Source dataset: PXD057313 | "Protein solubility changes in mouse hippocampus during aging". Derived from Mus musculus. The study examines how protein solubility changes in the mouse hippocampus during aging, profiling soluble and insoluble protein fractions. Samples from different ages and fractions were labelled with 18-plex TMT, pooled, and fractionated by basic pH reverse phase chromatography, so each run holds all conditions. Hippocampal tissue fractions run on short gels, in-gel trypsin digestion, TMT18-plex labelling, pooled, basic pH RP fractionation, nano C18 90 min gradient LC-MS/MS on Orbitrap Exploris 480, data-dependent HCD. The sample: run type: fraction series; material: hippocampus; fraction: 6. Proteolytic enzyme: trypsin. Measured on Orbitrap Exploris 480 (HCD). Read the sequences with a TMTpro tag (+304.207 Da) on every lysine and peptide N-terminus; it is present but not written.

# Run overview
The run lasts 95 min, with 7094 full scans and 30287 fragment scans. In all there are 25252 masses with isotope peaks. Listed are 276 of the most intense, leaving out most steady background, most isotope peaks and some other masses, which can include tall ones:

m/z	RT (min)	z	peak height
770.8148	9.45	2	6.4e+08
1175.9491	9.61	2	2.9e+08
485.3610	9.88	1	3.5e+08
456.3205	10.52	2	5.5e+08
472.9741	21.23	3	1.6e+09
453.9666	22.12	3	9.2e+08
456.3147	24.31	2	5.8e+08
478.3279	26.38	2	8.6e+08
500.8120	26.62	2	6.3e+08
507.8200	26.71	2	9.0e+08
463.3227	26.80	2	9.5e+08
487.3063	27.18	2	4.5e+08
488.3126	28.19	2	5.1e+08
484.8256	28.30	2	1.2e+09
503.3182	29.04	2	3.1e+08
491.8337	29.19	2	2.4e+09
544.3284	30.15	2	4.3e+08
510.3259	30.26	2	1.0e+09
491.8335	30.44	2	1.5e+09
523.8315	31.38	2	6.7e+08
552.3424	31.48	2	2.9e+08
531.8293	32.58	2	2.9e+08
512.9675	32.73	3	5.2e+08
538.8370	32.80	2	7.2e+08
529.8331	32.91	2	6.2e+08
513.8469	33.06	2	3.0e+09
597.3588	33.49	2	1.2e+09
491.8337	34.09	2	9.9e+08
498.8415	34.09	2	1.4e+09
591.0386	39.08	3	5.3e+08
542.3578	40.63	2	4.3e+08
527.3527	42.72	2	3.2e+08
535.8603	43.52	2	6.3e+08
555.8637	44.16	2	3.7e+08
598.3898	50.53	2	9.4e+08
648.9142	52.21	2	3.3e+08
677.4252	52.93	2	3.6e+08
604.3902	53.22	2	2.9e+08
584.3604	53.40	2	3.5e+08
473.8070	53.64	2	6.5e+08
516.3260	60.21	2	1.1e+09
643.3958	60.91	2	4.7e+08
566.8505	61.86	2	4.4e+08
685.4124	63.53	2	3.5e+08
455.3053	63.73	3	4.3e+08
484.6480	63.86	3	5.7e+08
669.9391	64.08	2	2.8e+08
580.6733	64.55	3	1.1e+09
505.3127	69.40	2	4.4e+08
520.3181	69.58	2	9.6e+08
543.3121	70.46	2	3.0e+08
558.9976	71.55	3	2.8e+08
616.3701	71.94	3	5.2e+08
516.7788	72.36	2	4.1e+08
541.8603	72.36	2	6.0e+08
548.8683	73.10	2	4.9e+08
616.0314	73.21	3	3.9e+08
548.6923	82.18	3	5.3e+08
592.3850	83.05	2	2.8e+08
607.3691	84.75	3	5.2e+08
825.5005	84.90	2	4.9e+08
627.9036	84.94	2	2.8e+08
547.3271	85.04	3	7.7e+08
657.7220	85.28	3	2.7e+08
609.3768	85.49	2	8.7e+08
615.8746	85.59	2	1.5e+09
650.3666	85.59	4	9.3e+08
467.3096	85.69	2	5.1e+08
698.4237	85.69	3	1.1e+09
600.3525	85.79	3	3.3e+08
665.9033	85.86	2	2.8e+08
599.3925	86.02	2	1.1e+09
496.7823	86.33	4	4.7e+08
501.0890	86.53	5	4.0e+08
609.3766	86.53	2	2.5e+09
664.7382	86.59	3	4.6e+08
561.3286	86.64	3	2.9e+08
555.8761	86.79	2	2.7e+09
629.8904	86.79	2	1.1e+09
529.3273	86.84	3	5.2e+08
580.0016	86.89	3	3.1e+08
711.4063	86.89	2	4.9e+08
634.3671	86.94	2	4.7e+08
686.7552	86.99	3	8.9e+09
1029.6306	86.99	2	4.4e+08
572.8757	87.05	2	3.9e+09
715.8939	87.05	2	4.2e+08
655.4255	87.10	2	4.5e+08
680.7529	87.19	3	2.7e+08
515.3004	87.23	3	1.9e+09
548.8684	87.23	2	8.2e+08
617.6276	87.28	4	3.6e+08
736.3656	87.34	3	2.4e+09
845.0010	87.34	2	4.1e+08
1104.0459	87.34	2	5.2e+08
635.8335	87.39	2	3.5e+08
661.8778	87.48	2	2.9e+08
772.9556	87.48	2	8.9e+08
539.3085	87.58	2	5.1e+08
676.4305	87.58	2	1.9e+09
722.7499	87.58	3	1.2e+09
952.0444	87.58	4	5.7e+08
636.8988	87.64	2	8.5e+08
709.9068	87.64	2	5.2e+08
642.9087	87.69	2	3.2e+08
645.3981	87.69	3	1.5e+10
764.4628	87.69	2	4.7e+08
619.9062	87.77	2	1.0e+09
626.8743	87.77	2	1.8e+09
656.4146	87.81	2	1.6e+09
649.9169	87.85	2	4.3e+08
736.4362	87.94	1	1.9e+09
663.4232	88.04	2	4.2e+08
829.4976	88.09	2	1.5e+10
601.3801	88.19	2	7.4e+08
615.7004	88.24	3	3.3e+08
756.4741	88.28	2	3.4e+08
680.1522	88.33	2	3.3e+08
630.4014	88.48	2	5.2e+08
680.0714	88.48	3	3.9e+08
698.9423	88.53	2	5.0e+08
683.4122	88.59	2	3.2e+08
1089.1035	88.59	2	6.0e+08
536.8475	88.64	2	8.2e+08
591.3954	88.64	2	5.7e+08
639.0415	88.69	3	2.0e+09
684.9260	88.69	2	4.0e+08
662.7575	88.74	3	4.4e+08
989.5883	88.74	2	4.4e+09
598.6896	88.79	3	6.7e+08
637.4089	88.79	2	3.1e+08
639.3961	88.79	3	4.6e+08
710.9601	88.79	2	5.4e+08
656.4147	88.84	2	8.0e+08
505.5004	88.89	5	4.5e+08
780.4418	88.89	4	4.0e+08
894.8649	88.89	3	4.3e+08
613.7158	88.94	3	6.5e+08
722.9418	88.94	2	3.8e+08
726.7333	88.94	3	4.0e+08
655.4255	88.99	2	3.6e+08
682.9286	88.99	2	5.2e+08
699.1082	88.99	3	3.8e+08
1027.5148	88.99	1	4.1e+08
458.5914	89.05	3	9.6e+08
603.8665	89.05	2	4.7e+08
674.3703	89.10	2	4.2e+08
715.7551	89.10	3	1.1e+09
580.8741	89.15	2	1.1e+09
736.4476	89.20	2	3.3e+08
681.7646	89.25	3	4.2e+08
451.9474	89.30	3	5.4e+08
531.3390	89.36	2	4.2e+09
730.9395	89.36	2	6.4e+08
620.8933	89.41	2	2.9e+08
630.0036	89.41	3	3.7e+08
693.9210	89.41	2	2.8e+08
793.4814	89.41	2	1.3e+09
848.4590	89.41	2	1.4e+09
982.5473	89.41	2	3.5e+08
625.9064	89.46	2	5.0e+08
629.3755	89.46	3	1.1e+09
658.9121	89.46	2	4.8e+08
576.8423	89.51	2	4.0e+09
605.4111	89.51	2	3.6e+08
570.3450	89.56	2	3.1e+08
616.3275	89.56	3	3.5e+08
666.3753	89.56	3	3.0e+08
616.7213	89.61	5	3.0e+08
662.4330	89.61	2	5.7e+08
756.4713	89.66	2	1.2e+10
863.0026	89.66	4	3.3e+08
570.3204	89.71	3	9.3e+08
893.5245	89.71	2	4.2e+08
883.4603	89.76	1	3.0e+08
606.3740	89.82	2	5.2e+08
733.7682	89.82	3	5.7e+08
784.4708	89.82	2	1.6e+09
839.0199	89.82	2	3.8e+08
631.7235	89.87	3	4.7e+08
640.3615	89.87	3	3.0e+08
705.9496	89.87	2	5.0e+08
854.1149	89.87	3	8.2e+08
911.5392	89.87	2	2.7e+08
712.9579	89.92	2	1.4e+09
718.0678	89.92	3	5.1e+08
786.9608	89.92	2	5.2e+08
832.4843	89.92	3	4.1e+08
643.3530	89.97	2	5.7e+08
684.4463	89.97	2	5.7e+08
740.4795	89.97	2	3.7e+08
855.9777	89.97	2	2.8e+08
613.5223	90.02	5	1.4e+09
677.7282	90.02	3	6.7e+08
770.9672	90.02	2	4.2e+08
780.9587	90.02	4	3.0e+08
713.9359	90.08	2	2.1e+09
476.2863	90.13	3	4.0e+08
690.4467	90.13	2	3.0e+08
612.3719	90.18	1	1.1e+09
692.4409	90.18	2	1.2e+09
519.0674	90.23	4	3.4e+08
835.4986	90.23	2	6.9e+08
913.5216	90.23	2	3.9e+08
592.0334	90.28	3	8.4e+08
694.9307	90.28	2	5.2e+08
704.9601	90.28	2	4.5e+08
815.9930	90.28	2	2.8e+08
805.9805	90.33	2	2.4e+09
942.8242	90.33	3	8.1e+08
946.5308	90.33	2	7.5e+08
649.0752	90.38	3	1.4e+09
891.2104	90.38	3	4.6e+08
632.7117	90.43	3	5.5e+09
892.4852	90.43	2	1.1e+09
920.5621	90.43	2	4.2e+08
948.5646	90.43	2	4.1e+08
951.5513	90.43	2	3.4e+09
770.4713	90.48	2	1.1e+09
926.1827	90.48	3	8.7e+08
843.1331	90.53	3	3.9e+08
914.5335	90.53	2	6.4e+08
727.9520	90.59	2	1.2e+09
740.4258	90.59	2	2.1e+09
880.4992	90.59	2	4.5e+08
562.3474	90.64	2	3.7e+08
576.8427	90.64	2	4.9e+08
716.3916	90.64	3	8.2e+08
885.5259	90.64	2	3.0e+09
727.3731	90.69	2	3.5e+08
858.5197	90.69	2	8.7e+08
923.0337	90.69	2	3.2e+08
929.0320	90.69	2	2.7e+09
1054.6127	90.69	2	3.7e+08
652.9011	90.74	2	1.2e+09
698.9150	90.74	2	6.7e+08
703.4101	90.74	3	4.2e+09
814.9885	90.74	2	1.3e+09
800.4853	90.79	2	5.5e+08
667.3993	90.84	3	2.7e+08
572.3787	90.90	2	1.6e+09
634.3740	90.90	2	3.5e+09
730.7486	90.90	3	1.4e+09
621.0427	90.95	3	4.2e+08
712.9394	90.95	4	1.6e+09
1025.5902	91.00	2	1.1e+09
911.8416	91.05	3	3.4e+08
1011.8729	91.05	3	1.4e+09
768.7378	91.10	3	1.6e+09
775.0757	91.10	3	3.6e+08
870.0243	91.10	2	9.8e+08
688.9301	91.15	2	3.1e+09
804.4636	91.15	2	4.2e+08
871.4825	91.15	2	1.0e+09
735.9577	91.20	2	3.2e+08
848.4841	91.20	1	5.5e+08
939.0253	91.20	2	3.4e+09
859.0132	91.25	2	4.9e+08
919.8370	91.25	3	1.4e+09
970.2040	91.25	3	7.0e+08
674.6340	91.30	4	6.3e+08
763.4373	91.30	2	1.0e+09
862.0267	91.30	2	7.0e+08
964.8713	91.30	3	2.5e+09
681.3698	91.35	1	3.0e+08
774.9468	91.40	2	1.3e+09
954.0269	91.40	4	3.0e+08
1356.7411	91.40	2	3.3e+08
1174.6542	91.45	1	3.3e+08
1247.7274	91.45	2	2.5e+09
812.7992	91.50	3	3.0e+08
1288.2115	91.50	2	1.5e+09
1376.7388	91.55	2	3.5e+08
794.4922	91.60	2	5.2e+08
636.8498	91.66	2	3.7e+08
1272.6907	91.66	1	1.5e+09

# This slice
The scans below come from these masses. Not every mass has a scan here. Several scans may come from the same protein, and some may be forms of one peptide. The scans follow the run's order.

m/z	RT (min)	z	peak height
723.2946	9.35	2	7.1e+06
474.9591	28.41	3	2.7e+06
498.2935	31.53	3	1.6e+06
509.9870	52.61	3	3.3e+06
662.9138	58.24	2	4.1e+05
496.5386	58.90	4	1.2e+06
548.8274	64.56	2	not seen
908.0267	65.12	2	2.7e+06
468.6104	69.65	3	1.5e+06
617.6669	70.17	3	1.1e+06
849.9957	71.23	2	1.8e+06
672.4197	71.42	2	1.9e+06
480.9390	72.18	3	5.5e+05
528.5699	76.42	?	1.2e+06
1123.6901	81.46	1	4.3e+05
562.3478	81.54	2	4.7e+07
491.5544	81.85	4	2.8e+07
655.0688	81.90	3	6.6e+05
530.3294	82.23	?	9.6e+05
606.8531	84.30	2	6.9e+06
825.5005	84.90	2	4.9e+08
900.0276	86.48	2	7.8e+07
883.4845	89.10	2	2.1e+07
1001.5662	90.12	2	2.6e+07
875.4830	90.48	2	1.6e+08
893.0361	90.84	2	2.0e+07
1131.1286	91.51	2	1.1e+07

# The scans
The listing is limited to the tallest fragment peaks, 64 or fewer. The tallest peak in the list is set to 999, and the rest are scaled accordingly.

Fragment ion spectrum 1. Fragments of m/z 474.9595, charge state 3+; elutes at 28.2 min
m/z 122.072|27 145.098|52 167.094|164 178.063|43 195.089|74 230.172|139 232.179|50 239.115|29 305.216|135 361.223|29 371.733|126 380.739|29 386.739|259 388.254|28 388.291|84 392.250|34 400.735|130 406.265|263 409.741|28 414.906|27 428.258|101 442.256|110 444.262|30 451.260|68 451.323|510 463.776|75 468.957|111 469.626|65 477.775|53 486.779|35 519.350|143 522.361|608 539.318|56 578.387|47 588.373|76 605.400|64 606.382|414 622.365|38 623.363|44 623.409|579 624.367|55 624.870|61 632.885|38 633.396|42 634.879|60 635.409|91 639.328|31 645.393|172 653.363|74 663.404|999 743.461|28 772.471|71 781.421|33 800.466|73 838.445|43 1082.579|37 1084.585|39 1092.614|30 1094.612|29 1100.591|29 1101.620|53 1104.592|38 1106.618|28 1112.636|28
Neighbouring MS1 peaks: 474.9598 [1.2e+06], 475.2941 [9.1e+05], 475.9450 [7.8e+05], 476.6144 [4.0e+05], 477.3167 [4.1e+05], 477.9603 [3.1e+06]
Call: TLSGHTAK
Confidence: 99%
Protein: Gem-associated protein 5 (Gemin5, Q8BX17)
Interpreted peaks: 167.094 internal GH-28, 195.089 internal GH, 239.115 internal HT, 305.216 whole tag, 371.733 y4-18(2+), 380.739 y4(2+), 400.735 b5(2+), 406.265 b1, 442.256 b6-18(2+), 451.260 b6(2+), 451.323 y1, 468.957 p-18(3+), 477.775 b7-18(2+), 486.779 b7(2+), 519.350 b2, 522.361 y2, 578.387 a3, 588.373 b3-18, 605.400 y3-18, 606.382 b3, 623.409 y3, 635.409 a4, 645.393 b4-18, 663.404 b4, 772.471 a5, 800.466 b5

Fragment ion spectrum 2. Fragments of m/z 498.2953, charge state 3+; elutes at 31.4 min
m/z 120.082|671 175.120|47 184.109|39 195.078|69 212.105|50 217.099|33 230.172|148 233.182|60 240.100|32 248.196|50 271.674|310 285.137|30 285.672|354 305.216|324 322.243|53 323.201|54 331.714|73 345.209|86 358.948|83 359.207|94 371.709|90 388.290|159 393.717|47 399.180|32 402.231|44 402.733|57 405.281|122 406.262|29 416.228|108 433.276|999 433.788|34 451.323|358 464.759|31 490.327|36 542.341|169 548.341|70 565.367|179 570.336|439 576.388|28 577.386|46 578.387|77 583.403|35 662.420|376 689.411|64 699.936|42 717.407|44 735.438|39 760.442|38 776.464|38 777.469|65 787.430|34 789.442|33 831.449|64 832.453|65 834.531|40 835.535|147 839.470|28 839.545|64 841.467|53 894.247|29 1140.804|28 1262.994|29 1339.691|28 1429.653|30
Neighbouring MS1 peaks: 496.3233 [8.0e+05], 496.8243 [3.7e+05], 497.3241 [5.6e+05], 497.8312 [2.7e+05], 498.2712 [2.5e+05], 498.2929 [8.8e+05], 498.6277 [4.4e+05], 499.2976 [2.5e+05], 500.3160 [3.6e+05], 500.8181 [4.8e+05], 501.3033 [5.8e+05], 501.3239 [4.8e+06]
Call: QHFNPNK
Confidence: 90%
Protein: Cytochrome P450 20A1 (Cyp20a1, Q8BKE6)
Interpreted peaks: 120.082 F immonium, 184.109 internal NP-28, 212.105 internal NP, 285.137 internal HF, 285.672 b2(2+), 305.216 whole tag, 323.201 y3-17(2+), 331.714 y3(2+), 359.207 b3(2+), 399.180 internal HFN, 405.281 a1, 416.228 b4(2+), 433.276 b1, 451.323 y1, 464.759 b5(2+), 542.341 a2, 548.341 y2-17, 565.367 y2, 570.336 b2, 662.420 y3, 689.411 a3, 717.407 b3, 776.464 y4, 831.449 b4, 832.453 b4 isotope

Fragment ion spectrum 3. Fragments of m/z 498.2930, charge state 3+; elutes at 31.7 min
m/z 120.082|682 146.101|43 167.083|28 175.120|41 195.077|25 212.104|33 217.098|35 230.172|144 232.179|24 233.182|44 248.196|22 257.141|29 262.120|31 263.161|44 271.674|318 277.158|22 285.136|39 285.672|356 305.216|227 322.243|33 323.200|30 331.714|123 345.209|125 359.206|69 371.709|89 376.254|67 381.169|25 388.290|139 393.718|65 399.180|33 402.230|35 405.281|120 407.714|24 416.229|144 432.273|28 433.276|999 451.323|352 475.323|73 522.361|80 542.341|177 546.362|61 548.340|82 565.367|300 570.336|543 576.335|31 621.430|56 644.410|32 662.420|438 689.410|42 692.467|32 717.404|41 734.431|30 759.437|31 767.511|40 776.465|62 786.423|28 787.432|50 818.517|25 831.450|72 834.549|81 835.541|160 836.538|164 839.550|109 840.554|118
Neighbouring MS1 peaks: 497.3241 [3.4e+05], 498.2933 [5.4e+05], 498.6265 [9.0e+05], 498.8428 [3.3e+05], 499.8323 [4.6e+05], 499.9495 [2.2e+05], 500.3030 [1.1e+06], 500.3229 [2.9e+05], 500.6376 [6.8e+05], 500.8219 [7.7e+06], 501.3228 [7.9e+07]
Same precursor as scan 2 and at about the same time. The peaks in common include scan 2's b3(2+), b4, b4(2+), y1, y2, y3, y3(2+) and y4.
Call: QHFNPNK
Confidence: 99%
Protein: Cytochrome P450 20A1 (Cyp20a1, Q8BKE6)
Interpreted peaks: 120.082 F immonium, 212.104 internal NP, 257.141 internal HF-28, 262.120 internal FN, 277.158 b2-17(2+), 285.136 internal HF, 285.672 b2(2+), 305.216 whole tag, 323.200 y3-17(2+), 331.714 y3(2+), 359.206 b3(2+), 399.180 internal HFN, 405.281 a1, 407.714 b4-17(2+), 416.229 b4(2+), 433.276 b1, 451.323 y1, 542.341 a2, 548.340 y2-17, 565.367 y2, 570.336 b2, 644.410 y3-18, 662.420 y3, 689.410 a3, 717.404 b3, 759.437 y4-17, 776.465 y4, 831.450 b4

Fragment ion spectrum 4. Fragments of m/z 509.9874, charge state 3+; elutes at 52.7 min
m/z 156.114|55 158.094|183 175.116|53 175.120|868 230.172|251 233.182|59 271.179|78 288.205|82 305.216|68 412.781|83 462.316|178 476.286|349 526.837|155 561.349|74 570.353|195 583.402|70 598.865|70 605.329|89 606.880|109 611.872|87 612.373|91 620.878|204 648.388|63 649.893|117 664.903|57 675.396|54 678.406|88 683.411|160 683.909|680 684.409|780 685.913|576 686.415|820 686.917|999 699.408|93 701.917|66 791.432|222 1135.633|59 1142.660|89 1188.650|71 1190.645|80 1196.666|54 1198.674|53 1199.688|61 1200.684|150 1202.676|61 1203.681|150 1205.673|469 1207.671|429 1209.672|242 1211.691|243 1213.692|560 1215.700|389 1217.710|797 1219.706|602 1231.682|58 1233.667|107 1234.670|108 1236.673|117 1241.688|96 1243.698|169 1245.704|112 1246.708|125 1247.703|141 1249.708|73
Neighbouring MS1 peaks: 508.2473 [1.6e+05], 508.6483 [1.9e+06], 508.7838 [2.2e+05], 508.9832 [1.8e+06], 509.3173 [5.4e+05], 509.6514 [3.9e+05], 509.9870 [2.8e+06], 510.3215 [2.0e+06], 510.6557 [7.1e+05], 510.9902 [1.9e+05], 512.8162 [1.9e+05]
Call: KSVESTLR
Confidence: 99%
Protein: Rho-associated protein kinase 2 (Rock2, P70336)
Interpreted peaks: 158.094 y1-17, 175.120 y1, 271.179 y2-17, 288.205 y2, 305.216 whole tag, 412.781 b2(2+), 462.316 b3(2+), 476.286 y4, 526.837 b4(2+), 561.349 b5-18(2+), 570.353 b5(2+), 605.329 y5, 611.872 b6-18(2+), 612.373 b6-18(2+) isotope, 620.878 b6(2+), 791.432 y7

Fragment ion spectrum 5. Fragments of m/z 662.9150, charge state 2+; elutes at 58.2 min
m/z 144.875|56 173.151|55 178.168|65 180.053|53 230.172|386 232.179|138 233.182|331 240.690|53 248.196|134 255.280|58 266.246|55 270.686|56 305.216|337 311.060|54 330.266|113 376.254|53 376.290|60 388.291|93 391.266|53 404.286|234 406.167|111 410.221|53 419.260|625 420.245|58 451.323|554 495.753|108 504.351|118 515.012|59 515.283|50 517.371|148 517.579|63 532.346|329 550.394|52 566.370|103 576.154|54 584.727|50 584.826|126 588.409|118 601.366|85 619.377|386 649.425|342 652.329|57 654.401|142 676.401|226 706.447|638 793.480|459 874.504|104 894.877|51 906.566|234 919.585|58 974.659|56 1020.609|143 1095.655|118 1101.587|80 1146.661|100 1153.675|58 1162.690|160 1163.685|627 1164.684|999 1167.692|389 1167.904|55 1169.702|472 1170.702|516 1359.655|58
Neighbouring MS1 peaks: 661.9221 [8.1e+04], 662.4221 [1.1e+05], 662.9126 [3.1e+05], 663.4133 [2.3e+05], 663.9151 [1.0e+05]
Call: NLSGPTK
Confidence: 75%
Protein: Histone-lysine N-methyltransferase SETDB1 (Setdb1, O88974), if the peptide is right
Interpreted peaks: 305.216 whole tag, 391.266 a1, 419.260 b1, 451.323 y1, 504.351 a2, 532.346 b2, 601.366 b3-18, 619.377 b3, 649.425 y3, 654.401 p-17(2+), 676.401 b4, 706.447 y4, 793.480 y5, 874.504 b6, 906.566 y6

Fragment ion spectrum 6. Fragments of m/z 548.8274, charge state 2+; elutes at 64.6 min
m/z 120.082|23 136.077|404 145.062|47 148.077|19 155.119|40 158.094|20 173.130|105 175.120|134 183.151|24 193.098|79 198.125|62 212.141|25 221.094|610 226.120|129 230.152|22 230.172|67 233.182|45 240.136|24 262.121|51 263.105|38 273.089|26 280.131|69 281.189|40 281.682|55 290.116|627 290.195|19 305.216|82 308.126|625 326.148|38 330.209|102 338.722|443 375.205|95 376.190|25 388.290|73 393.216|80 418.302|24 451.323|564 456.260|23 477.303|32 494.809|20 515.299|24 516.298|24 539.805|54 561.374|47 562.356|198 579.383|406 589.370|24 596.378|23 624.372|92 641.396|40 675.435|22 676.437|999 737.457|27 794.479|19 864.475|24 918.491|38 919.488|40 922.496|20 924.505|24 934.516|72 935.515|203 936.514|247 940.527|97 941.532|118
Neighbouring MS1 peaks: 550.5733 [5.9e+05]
Call: TAFLGQR
Confidence: 90%
Protein: Myotubularin-related protein 13 (Sbf2, E9PXF8)
Interpreted peaks: 120.082 F immonium, 158.094 y1-17, 175.120 y1, 305.216 whole tag, 456.260 y4-17, 477.303 b2, 596.378 a3, 624.372 b3, 737.457 b4, 794.479 b5

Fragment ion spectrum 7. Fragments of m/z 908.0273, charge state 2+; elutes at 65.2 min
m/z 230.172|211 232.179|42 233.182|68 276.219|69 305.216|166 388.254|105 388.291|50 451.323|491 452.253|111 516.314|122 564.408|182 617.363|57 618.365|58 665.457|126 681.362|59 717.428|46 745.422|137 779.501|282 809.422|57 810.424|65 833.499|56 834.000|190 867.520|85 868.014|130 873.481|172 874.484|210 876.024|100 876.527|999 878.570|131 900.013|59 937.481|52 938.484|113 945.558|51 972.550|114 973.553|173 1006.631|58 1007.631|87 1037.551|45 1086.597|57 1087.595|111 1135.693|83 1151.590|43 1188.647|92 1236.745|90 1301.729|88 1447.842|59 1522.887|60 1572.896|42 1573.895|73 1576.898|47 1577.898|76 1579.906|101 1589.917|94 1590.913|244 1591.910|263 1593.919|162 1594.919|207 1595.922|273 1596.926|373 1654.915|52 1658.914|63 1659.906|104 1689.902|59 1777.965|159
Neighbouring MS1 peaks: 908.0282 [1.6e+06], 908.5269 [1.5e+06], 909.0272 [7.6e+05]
Call: M(ox)QTQQVNTLK
Confidence: 99%
Protein: Rho-associated protein kinase 2 (Rock2, P70336)
Interpreted peaks: 305.216 whole tag, 451.323 y1, 452.253 b1, 516.314 b2-64, 564.408 y2, 617.363 b3-64, 665.457 y3, 681.362 b3, 745.422 b4-64, 779.501 y4, 809.422 b4, 873.481 b5-64, 876.024 p-64(2+), 878.570 y5, 937.481 b5, 972.550 b6-64, 1006.631 y6, 1086.597 b7-64

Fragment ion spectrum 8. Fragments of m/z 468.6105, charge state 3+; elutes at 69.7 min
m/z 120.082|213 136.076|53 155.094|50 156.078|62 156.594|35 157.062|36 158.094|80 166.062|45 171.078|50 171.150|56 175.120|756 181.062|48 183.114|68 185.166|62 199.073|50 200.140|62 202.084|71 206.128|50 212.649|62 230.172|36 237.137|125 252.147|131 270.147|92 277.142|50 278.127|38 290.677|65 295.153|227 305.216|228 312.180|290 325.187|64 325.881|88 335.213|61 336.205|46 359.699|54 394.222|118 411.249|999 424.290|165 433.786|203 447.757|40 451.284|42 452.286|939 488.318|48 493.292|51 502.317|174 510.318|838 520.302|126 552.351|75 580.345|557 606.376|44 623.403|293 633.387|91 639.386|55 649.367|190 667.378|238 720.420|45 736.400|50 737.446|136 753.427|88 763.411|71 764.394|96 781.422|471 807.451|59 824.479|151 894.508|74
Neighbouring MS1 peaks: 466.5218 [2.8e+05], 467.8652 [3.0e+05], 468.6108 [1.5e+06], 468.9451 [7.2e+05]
Call: FQSNLVVHR
Confidence: 99%
Protein: BCL11 transcription factor A (Bcl11a, Q9QYE3)
Interpreted peaks: 120.082 F immonium, 156.594 y2(2+), 158.094 y1-17, 175.120 y1, 202.084 internal SN, 206.128 y3(2+), 237.137 internal VH, 295.153 y2-17, 305.216 whole tag, 312.180 y2, 336.205 internal VVH, 394.222 y3-17, 411.249 y3, 424.290 a1, 452.286 b1, 493.292 y4-17, 510.318 y4, 552.351 a2, 580.345 b2, 606.376 y5-17, 623.403 y5, 639.386 a3, 649.367 b3-18, 667.378 b3, 720.420 y6-17, 737.446 y6, 753.427 a4, 763.411 b4-18, 764.394 b4-17, 781.422 b4, 807.451 y7-17, 824.479 y7, 894.508 b5

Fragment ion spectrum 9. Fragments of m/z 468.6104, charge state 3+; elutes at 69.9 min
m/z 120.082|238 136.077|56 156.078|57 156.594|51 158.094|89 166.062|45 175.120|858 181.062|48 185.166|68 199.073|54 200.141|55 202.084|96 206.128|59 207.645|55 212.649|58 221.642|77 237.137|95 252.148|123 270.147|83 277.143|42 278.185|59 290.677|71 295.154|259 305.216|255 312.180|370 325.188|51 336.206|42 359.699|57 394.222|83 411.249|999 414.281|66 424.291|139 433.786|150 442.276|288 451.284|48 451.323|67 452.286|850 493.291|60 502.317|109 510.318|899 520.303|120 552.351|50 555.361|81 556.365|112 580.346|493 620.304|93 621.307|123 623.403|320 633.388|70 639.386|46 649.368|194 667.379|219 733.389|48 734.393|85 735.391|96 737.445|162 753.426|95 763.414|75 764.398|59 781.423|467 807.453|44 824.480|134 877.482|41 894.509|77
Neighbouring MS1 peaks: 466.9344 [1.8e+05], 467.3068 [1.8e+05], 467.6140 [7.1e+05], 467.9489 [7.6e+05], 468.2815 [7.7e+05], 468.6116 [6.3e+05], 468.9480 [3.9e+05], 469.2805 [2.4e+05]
The same precursor as scan 8 and at about the same time. Shared peaks include that scan's y2, y2(2+), y3, y3(2+), y4, y5, y6 and y7.
Call: FQSNLVVHR
Confidence: 99%
Protein: BCL11 transcription factor A (Bcl11a, Q9QYE3)
Interpreted peaks: 120.082 F immonium, 156.594 y2(2+), 158.094 y1-17, 175.120 y1, 202.084 internal SN, 206.128 y3(2+), 237.137 internal VH, 295.154 y2-17, 305.216 whole tag, 312.180 y2, 336.206 internal VVH, 394.222 y3-17, 411.249 y3, 424.291 a1, 452.286 b1, 493.291 y4-17, 510.318 y4, 552.351 a2, 580.346 b2, 623.403 y5, 639.386 a3, 649.368 b3-18, 667.379 b3, 737.445 y6, 753.426 a4, 763.414 b4-18, 764.398 b4-17, 781.423 b4, 807.453 y7-17, 824.480 y7, 877.482 b5-17, 894.509 b5

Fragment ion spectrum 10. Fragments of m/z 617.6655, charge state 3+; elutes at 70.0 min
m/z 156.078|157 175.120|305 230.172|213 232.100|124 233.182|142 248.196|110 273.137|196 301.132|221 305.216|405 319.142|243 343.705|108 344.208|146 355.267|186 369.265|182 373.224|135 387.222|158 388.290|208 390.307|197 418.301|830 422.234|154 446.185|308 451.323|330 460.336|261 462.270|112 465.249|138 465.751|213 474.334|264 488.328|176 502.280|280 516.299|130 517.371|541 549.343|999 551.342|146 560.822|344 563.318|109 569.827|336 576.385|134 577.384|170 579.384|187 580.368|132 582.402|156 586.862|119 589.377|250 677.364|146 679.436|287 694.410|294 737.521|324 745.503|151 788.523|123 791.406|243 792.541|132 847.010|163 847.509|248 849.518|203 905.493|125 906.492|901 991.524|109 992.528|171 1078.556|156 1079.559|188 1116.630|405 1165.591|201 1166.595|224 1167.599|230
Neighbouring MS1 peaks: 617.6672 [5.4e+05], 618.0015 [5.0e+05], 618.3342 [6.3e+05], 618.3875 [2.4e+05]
Call: LMHSSSLNNTSISR
Confidence: 99%
Protein: Phosphodiesterase (Pde4b, B1AWC9)
Interpreted peaks: 175.120 y1, 305.216 whole tag, 343.705 b3(2+), 387.222 b4(2+), 390.307 a1, 418.301 b1, 462.270 y4, 465.249 b6-18(2+), 549.343 b2, 563.318 y5, 677.364 y6, 791.406 y7, 991.524 y9, 1078.556 y10, 1079.559 y10 isotope, 1165.591 y11, 1166.595 y11 isotope, 1167.599 y11 2nd isotope

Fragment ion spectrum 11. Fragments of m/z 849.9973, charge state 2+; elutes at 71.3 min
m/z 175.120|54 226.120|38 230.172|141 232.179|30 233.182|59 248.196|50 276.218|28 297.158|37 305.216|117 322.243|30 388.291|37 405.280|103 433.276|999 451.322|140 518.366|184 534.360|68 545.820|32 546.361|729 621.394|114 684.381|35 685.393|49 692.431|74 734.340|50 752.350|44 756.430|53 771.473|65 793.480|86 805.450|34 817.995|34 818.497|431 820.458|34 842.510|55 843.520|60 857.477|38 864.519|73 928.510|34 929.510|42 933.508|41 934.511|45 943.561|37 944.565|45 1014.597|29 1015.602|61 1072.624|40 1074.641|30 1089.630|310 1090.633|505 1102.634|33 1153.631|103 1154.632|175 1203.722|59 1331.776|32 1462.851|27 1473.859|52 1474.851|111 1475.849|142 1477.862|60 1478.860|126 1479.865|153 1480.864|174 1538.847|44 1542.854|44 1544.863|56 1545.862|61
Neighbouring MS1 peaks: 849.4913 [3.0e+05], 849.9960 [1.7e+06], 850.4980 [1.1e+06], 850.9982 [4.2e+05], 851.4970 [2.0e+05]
Call: QIPQATASM(ox)K
Confidence: 99%
Protein: D-3-phosphoglycerate dehydrogenase (Phgdh, Q61753)
Interpreted peaks: 297.158 internal PQA, 305.216 whole tag, 405.280 a1, 433.276 b1, 451.322 y1, 518.366 a2, 534.360 y2-64, 546.361 b2, 621.394 y3-64, 685.393 y3, 692.431 y4-64, 756.430 y4, 771.473 b4, 793.480 y5-64, 817.995 p-64(2+), 842.510 b5, 857.477 y5, 864.519 y6-64, 928.510 y6, 943.561 b6, 1014.597 b7, 1089.630 y8-64, 1153.631 y8

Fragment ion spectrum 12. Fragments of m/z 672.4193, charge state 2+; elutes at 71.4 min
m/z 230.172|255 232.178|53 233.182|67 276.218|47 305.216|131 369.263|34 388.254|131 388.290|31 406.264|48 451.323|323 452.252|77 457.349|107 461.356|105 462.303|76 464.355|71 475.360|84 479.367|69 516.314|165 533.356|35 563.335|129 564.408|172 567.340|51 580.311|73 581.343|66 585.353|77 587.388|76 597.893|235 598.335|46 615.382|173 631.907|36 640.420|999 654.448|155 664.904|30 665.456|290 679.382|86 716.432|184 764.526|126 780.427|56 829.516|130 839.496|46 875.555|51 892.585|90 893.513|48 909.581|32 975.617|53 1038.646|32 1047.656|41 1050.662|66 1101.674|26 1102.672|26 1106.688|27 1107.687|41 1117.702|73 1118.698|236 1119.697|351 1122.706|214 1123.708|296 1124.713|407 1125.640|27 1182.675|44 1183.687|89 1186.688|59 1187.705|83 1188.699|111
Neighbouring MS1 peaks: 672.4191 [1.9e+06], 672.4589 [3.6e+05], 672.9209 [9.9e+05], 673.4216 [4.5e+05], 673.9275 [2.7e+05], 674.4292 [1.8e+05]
Call: M(ox)GVATIK
Confidence: 20%
Close rivals: M(ox)GAVTIK (15%)
Protein: Vomeronasal type-1 receptor (Vmn1r69, Q8VIC1), if the peptide is right
Interpreted peaks for the leading candidate: 305.216 whole tag, 451.323 y1, 452.252 b1, 564.408 y2, 615.382 b4-64, 640.420 p-64(2+), 665.456 y3, 679.382 b4, 716.432 b5-64, 780.427 b5, 829.516 b6-64, 875.555 y6-17, 892.585 y6, 893.513 b6

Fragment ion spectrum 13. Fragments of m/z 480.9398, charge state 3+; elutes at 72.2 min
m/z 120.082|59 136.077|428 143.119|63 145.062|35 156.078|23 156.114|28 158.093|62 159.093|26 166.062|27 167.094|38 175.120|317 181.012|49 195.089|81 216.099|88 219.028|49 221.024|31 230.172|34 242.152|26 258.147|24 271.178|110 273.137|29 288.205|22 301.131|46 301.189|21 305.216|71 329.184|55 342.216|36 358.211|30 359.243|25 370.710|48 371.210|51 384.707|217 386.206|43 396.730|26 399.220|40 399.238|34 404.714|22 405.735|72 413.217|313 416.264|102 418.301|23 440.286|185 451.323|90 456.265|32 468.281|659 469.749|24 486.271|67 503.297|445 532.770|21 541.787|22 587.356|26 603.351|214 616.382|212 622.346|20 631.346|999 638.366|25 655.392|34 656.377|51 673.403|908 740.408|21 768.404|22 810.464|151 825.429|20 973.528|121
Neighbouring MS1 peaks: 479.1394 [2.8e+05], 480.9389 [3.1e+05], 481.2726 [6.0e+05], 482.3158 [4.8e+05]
Call: YYHGISGALR
Confidence: 99%
Protein: E3 ubiquitin-protein ligase HECW2 (Hecw2, Q6I6G8)
Interpreted peaks: 136.077 Y immonium, 145.062 internal SG, 158.093 y1-17, 167.094 internal HG-28, 175.120 y1, 195.089 internal HG, 216.099 internal SGA, 242.152 internal GAL, 258.147 internal GIS, 271.178 y2-17, 273.137 internal YH-28, 288.205 y2, 301.131 internal YH, 305.216 whole tag, 329.184 internal ISGA, 342.216 y3-17, 359.243 y3, 384.707 b3(2+), 396.730 y8-18(2+), 399.238 y4-17, 405.735 y8(2+), 413.217 b4(2+), 416.264 y4, 440.286 a1, 468.281 b1, 486.271 y5-17, 503.297 y5, 541.787 b7(2+), 603.351 a2, 616.382 y6, 631.346 b2, 655.392 y7-18, 656.377 y7-17, 673.403 y7, 740.408 a3, 768.404 b3, 810.464 y8, 825.429 b4, 973.528 y9

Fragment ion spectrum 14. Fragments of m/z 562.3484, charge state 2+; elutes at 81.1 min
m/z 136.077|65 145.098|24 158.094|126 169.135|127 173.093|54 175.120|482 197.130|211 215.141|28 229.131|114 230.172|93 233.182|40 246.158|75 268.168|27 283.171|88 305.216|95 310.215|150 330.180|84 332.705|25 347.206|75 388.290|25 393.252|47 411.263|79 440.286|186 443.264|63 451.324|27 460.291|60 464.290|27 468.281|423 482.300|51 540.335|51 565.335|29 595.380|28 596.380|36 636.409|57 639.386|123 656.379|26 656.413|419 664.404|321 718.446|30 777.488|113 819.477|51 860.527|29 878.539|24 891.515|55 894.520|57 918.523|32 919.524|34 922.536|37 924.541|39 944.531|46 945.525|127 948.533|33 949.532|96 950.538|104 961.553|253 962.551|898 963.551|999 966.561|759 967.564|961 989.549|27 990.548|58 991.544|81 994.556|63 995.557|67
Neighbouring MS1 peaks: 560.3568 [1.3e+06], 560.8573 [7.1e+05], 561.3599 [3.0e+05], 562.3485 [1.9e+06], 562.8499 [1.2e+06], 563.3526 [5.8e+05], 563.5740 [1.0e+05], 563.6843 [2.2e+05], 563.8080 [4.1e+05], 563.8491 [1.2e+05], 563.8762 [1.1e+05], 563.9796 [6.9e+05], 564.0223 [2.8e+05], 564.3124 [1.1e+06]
Call: YPVLTAR
Confidence: 99%
Protein: Hyaluronan and proteoglycan link protein 2 (Hapln2, Q9ESM3)
Interpreted peaks: 136.077 Y immonium, 158.094 y1-17, 175.120 y1, 229.131 y2-17, 246.158 y2, 305.216 whole tag, 310.215 internal PVL, 330.180 y3-17, 347.206 y3, 411.263 internal PVLT, 440.286 a1, 443.264 y4-17, 460.291 y4, 468.281 b1, 482.300 internal PVLTA, 565.335 b2, 636.409 a3, 639.386 y6-17, 656.413 y6, 664.404 b3, 777.488 b4, 860.527 b5-18, 878.539 b5

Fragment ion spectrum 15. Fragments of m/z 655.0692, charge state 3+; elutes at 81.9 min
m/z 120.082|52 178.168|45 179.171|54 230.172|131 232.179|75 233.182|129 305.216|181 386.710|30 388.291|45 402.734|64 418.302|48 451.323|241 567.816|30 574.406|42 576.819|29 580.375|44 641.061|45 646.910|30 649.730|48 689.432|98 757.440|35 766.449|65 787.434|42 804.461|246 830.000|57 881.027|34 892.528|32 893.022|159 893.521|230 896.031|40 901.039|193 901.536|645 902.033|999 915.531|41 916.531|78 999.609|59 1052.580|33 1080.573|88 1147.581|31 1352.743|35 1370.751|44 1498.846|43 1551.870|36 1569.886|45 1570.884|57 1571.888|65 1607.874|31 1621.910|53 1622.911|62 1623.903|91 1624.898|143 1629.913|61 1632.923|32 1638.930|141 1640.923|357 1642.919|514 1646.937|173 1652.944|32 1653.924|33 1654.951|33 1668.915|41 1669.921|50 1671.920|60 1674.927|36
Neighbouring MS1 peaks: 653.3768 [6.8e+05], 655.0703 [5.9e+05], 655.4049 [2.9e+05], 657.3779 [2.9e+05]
Call: LRDDFEKK
Confidence: 90%
Protein: Thyroid hormone receptor-associated protein 3 (Thrap3, Q569Z6)
Interpreted peaks: 120.082 F immonium, 305.216 whole tag, 402.734 b4(2+), 418.302 b1, 451.323 y1, 574.406 b2, 580.375 y4(2+), 689.432 b3, 787.434 b4-17, 804.461 b4, 1052.580 a6, 1080.573 b6

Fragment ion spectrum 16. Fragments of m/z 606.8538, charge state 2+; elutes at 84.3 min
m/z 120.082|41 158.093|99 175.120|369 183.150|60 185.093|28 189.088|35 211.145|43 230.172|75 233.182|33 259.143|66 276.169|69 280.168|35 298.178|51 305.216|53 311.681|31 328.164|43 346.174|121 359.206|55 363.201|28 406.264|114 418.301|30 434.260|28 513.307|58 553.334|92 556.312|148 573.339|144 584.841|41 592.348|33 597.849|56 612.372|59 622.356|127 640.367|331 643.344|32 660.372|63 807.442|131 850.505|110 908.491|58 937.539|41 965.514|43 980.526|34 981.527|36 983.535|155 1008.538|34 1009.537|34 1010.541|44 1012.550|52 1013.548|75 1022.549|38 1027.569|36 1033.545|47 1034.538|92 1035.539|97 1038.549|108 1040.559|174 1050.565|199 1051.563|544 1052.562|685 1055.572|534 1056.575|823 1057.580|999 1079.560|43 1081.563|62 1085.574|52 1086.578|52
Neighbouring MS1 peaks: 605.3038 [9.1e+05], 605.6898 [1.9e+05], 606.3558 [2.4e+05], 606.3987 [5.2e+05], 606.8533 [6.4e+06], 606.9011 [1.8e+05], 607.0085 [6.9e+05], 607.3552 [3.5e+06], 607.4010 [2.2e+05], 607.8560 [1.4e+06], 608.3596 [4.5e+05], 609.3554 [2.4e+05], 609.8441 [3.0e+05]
Call: TFSPLSTR
Confidence: 99%
Protein: Neuropilin-1 (Nrp1, P97333)
Interpreted peaks: 120.082 F immonium, 158.093 y1-17, 175.120 y1, 259.143 y2-17, 276.169 y2, 280.168 internal SPL-18, 298.178 internal SPL, 305.216 whole tag, 346.174 y3-17, 363.201 y3, 406.264 b1, 553.334 b2, 556.312 y5-17, 573.339 y5, 597.849 p-18(2+), 612.372 a3, 622.356 b3-18, 640.367 b3, 643.344 y6-17, 660.372 y6, 807.442 y7, 850.505 b5, 937.539 b6

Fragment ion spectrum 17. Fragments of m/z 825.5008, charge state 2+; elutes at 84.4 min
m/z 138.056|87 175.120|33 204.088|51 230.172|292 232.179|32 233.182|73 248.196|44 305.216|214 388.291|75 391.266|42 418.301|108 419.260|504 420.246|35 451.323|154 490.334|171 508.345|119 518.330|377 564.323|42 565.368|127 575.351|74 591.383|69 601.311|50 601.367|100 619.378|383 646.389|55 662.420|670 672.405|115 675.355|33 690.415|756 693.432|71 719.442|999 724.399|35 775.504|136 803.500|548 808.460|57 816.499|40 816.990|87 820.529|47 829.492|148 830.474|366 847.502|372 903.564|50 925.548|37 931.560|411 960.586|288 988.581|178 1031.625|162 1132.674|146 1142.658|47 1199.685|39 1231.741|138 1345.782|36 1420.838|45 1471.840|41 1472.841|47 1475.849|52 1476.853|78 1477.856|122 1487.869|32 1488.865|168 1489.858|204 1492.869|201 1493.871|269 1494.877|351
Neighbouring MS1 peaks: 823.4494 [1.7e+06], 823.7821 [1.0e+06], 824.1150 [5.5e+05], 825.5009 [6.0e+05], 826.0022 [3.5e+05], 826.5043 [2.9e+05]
Call: NVTAIQGPGGK
Confidence: 99%
Protein: Isocitrate dehydrogenase [NAD] subunit alpha, mitochondrial (Idh3a, Q9D6R2)
Interpreted peaks: 305.216 whole tag, 391.266 a1, 419.260 b1, 451.323 y1, 490.334 a2, 508.345 y2, 518.330 b2, 565.368 y3, 591.383 a3, 601.367 b3-18, 619.378 b3, 662.420 y4, 672.405 b4-18, 690.415 b4, 719.442 y5, 775.504 a5, 803.500 b5, 816.499 p-18(2+), 816.990 p-17(2+), 830.474 y6-17, 847.502 y6, 903.564 a6, 931.560 b6, 960.586 y7, 988.581 b7, 1031.625 y8, 1132.674 y9, 1142.658 b9, 1199.685 b10, 1231.741 y10

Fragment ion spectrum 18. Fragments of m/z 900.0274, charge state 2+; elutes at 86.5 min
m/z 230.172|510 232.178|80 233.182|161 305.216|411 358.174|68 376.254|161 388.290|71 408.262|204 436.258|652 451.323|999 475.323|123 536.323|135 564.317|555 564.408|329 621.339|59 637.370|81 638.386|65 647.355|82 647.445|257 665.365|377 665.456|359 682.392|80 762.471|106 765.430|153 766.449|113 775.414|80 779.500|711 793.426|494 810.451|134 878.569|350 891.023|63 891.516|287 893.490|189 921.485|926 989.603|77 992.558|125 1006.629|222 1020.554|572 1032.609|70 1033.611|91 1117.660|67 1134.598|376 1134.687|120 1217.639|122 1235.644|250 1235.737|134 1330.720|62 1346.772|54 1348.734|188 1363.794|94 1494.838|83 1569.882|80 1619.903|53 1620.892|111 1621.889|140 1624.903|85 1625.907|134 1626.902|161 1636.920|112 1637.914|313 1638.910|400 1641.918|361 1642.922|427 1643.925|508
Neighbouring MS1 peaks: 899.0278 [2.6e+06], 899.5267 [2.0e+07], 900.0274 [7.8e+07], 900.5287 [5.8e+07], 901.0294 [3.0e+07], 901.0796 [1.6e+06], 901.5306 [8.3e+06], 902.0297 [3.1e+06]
Relative to scan 7, the neutral mass is about 16.00 Da lighter. The peaks in common include scan 7's y1, y2, y3, y4, y5 and y6. Moved by the same mass: scan 7's b1 to 436.258, b3 to 665.365, b4 to 793.426, b5 to 921.485.
Call: MQTQQVNTLK
Confidence: 99%
Protein: Rho-associated protein kinase 2 (Rock2, P70336)
Interpreted peaks: 305.216 whole tag, 358.174 internal QTQ, 408.262 a1, 436.258 b1, 451.323 y1, 536.323 a2, 564.317 b2, 564.408 y2, 637.370 a3, 647.355 b3-18, 647.445 y3-18, 665.365 b3, 665.456 y3, 762.471 y4-17, 765.430 a4, 775.414 b4-18, 779.500 y4, 793.426 b4, 878.569 y5, 891.023 p-18(2+), 891.516 p-17(2+), 893.490 a5, 921.485 b5, 989.603 y6-17, 992.558 a6, 1006.629 y6, 1020.554 b6, 1117.660 y7-17, 1134.598 b7, 1134.687 y7, 1217.639 b8-18, 1235.644 b8, 1235.737 y8, 1330.720 b9-18, 1346.772 y9-17, 1348.734 b9, 1363.794 y9

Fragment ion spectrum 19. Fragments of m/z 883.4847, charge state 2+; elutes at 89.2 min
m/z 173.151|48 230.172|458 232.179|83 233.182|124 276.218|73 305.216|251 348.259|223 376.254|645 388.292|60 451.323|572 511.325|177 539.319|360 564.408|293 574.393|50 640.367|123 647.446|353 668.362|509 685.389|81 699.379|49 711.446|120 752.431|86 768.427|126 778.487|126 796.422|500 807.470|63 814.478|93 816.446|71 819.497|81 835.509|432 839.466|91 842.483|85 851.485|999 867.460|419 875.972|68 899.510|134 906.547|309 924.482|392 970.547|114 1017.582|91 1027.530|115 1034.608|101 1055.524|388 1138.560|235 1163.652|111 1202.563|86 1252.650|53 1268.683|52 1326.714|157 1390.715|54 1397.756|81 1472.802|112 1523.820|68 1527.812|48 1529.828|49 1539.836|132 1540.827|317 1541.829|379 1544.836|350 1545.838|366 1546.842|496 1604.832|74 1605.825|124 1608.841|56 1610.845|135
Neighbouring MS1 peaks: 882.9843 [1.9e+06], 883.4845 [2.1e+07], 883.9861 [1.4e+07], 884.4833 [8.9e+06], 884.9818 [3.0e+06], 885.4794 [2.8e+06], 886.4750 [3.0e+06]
Call: AYEQAGMM(ox)LK
Confidence: 99%
Protein: Gamma-soluble NSF attachment protein (Napg, Q9CWZ7)
Interpreted peaks: 305.216 whole tag, 348.259 a1, 376.254 b1, 451.323 y1, 511.325 a2, 539.319 b2, 564.408 y2, 640.367 a3, 647.446 y3-64, 668.362 b3, 711.446 y3, 768.427 a4, 778.487 y4-64, 796.422 b4, 835.509 y5-64, 839.466 a5, 842.483 y4, 851.485 p-64(2+), 867.460 b5, 899.510 y5, 906.547 y6-64, 924.482 b6, 970.547 y6, 1027.530 a7, 1034.608 y7-64, 1055.524 b7, 1138.560 b8-64, 1163.652 y8-64, 1202.563 b8, 1326.714 y9-64, 1390.715 y9

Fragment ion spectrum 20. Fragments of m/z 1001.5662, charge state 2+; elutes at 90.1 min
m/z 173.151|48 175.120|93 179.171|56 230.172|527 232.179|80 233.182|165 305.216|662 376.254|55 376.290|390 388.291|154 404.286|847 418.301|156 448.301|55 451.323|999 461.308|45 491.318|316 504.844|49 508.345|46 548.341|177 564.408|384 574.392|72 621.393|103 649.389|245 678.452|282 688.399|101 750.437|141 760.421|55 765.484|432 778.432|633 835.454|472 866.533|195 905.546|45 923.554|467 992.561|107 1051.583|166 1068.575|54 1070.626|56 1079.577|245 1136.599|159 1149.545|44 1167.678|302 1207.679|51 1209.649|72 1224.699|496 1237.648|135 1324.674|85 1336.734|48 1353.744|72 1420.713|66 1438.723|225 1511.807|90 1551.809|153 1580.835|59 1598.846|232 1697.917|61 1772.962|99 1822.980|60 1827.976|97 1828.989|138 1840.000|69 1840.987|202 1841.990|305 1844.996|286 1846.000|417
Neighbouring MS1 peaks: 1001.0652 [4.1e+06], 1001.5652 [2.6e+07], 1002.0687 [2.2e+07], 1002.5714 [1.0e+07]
Call: VSGTEGPFGTSNIK
Confidence: 99%
Protein: Nischarin (Nisch, Q80TM9)
Interpreted peaks: 305.216 whole tag, 376.290 a1, 404.286 b1, 451.323 y1, 491.318 b2, 548.341 b3, 564.408 y2, 621.393 a4, 649.389 b4, 678.452 y3, 750.437 a5, 760.421 b5-18, 765.484 y4, 778.432 b5, 835.454 b6, 866.533 y5, 905.546 y6-18, 923.554 y6, 992.561 p-18(2+), 1051.583 a8, 1070.626 y7, 1079.577 b8, 1136.599 b9, 1167.678 y8, 1207.679 y9-17, 1209.649 a10, 1224.699 y9, 1237.648 b10, 1324.674 b11, 1353.744 y10, 1420.713 b12-18, 1438.723 b12, 1511.807 y12, 1551.809 b13, 1580.835 y13-18, 1598.846 y13

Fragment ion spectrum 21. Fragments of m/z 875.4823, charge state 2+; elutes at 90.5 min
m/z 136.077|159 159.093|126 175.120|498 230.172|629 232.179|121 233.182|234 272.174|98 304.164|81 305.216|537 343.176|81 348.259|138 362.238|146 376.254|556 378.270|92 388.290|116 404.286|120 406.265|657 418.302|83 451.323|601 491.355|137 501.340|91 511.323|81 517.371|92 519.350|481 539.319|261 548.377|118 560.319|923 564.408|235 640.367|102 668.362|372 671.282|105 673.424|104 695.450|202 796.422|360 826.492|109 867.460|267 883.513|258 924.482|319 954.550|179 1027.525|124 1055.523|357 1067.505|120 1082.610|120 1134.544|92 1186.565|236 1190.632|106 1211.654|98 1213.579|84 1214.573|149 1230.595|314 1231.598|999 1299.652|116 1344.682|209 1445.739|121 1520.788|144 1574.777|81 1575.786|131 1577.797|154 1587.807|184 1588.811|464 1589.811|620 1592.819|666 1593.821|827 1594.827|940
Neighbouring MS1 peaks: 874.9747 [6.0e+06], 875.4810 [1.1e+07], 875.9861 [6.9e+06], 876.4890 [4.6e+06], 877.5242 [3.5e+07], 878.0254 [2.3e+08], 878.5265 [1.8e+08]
Against scan 19, the neutral mass is about 16.00 Da lighter. Shared peaks include that scan's b2, b3, b4, b5, b6, b7, y1 and y2. Moved by the same mass: scan 19's b8 to 1186.565, y3 to 695.450, y4 to 826.492, y5 to 883.513, y6 to 954.550.
Call: AYEQAGMMLK
Confidence: 90%
Protein: Gamma-soluble NSF attachment protein (Napg, Q9CWZ7)
Interpreted peaks: 136.077 Y immonium, 305.216 whole tag, 348.259 a1, 376.254 b1, 451.323 y1, 511.323 a2, 539.319 b2, 564.408 y2, 640.367 a3, 668.362 b3, 695.450 y3, 796.422 b4, 826.492 y4, 867.460 b5, 883.513 y5, 924.482 b6, 954.550 y6, 1027.525 a7, 1055.523 b7, 1082.610 y7, 1186.565 b8, 1211.654 y8, 1299.652 b9

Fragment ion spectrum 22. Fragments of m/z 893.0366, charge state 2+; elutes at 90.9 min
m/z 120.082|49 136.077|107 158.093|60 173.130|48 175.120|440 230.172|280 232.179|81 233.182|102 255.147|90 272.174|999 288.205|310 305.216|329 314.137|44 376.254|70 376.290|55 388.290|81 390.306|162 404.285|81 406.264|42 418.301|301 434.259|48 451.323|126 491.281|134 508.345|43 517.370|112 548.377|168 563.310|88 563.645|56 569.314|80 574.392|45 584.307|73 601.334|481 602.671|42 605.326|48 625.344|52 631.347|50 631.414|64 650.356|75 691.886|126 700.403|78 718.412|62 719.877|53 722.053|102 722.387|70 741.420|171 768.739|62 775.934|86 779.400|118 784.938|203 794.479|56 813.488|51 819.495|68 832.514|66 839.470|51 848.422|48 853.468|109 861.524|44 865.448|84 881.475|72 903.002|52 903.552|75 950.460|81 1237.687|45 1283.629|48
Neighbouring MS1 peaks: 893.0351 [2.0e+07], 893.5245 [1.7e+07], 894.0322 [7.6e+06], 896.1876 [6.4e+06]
Call: DANLYVSGLPK
Confidence: 60%
Protein: ELAV-like protein 2 (Elavl2, Q60899) (or a close relative), if the peptide is right
Interpreted peaks: 136.077 Y immonium, 305.216 whole tag, 451.323 y1, 491.281 b2, 548.377 y2, 605.326 b3, 700.403 b4-18, 718.412 b4, 881.475 b5, 1237.687 b9

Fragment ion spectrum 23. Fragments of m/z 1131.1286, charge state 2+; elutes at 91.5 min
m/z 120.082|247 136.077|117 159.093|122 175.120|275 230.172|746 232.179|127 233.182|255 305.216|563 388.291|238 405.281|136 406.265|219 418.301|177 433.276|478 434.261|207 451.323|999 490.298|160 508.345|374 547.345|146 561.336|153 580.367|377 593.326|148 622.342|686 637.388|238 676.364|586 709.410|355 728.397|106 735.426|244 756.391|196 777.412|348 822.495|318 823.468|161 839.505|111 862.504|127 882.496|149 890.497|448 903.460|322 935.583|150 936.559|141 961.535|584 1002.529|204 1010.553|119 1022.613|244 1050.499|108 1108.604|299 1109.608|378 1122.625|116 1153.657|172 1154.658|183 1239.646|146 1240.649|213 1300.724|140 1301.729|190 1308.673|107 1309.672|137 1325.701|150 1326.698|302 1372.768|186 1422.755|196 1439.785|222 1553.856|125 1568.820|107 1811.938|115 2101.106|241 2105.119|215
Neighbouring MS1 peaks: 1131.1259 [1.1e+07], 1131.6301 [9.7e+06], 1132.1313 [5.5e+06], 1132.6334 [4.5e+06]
Call: QGADTLAFMSLLEEK
Confidence: 99%
Protein: Metaxin-1 (Mtx1, P47802)
Interpreted peaks: 120.082 F immonium, 305.216 whole tag, 405.281 a1, 433.276 b1, 451.323 y1, 490.298 b2, 561.336 b3, 580.367 y2, 676.364 b4, 709.410 y3, 777.412 b5, 822.495 y4, 862.504 a6, 890.497 b6, 935.583 y5, 961.535 b7, 1022.613 y6, 1108.604 b8, 1109.608 b8 isotope, 1122.625 p-17(2+), 1153.657 y7, 1154.658 y7 isotope, 1239.646 b9, 1240.649 b9 isotope, 1300.724 y8, 1301.729 y8 isotope, 1308.673 b10-18, 1309.672 b10-18 isotope

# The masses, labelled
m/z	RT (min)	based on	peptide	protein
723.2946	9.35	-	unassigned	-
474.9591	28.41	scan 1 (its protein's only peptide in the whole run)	TLSGHTAK	Gemin5 (rests on one peptide)
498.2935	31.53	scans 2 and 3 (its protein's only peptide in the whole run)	QHFNPNK	Cyp20a1 (rests on one peptide)
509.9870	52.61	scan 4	KSVESTLR	Rock2
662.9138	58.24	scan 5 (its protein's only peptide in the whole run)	NLSGPTK (uncertain)	Setdb1, if the peptide is right (rests on one peptide)
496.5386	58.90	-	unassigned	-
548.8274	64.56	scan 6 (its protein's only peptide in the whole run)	TAFLGQR	Sbf2 (rests on one peptide)
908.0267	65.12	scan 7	M(ox)QTQQVNTLK	Rock2
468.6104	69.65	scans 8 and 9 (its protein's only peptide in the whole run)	FQSNLVVHR	Bcl11a (rests on one peptide)
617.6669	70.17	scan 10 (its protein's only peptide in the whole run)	LMHSSSLNNTSISR	Pde4b (rests on one peptide)
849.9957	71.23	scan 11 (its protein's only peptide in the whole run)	QIPQATASM(ox)K	Phgdh (rests on one peptide)
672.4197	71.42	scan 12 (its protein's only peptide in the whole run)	M(ox)GVATIK (only a guess)	Vmn1r69, if the peptide is right (rests on one peptide)
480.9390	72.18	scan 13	YYHGISGALR	Hecw2
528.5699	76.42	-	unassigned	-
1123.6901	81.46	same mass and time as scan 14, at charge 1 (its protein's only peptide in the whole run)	YPVLTAR	Hapln2 (rests on one peptide)
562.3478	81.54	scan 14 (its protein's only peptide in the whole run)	YPVLTAR	Hapln2 (rests on one peptide)
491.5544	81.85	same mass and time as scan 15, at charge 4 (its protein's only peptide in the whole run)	LRDDFEKK	Thrap3 (rests on one peptide)
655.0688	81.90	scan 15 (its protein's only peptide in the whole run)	LRDDFEKK	Thrap3 (rests on one peptide)
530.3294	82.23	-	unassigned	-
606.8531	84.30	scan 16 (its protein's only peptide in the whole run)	TFSPLSTR	Nrp1 (rests on one peptide)
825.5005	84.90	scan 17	NVTAIQGPGGK	Idh3a
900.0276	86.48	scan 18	MQTQQVNTLK	Rock2
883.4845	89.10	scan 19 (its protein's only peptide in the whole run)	AYEQAGMM(ox)LK	Napg (rests on one peptide)
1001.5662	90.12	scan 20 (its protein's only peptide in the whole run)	VSGTEGPFGTSNIK	Nisch (rests on one peptide)
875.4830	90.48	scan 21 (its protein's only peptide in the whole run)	AYEQAGMMLK	Napg (rests on one peptide)
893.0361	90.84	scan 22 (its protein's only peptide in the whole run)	DANLYVSGLPK (uncertain)	Elavl2 (or a close relative), if the peptide is right (rests on one peptide)
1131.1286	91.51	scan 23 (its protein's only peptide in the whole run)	QGADTLAFMSLLEEK	Mtx1 (rests on one peptide)

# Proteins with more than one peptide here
- Scans 4, 7 and 18: 2 peptides of Rho-associated protein kinase 2 (Rock2, P70336). These scans cover residues 492-499 and 812-821 of its 1388 residues.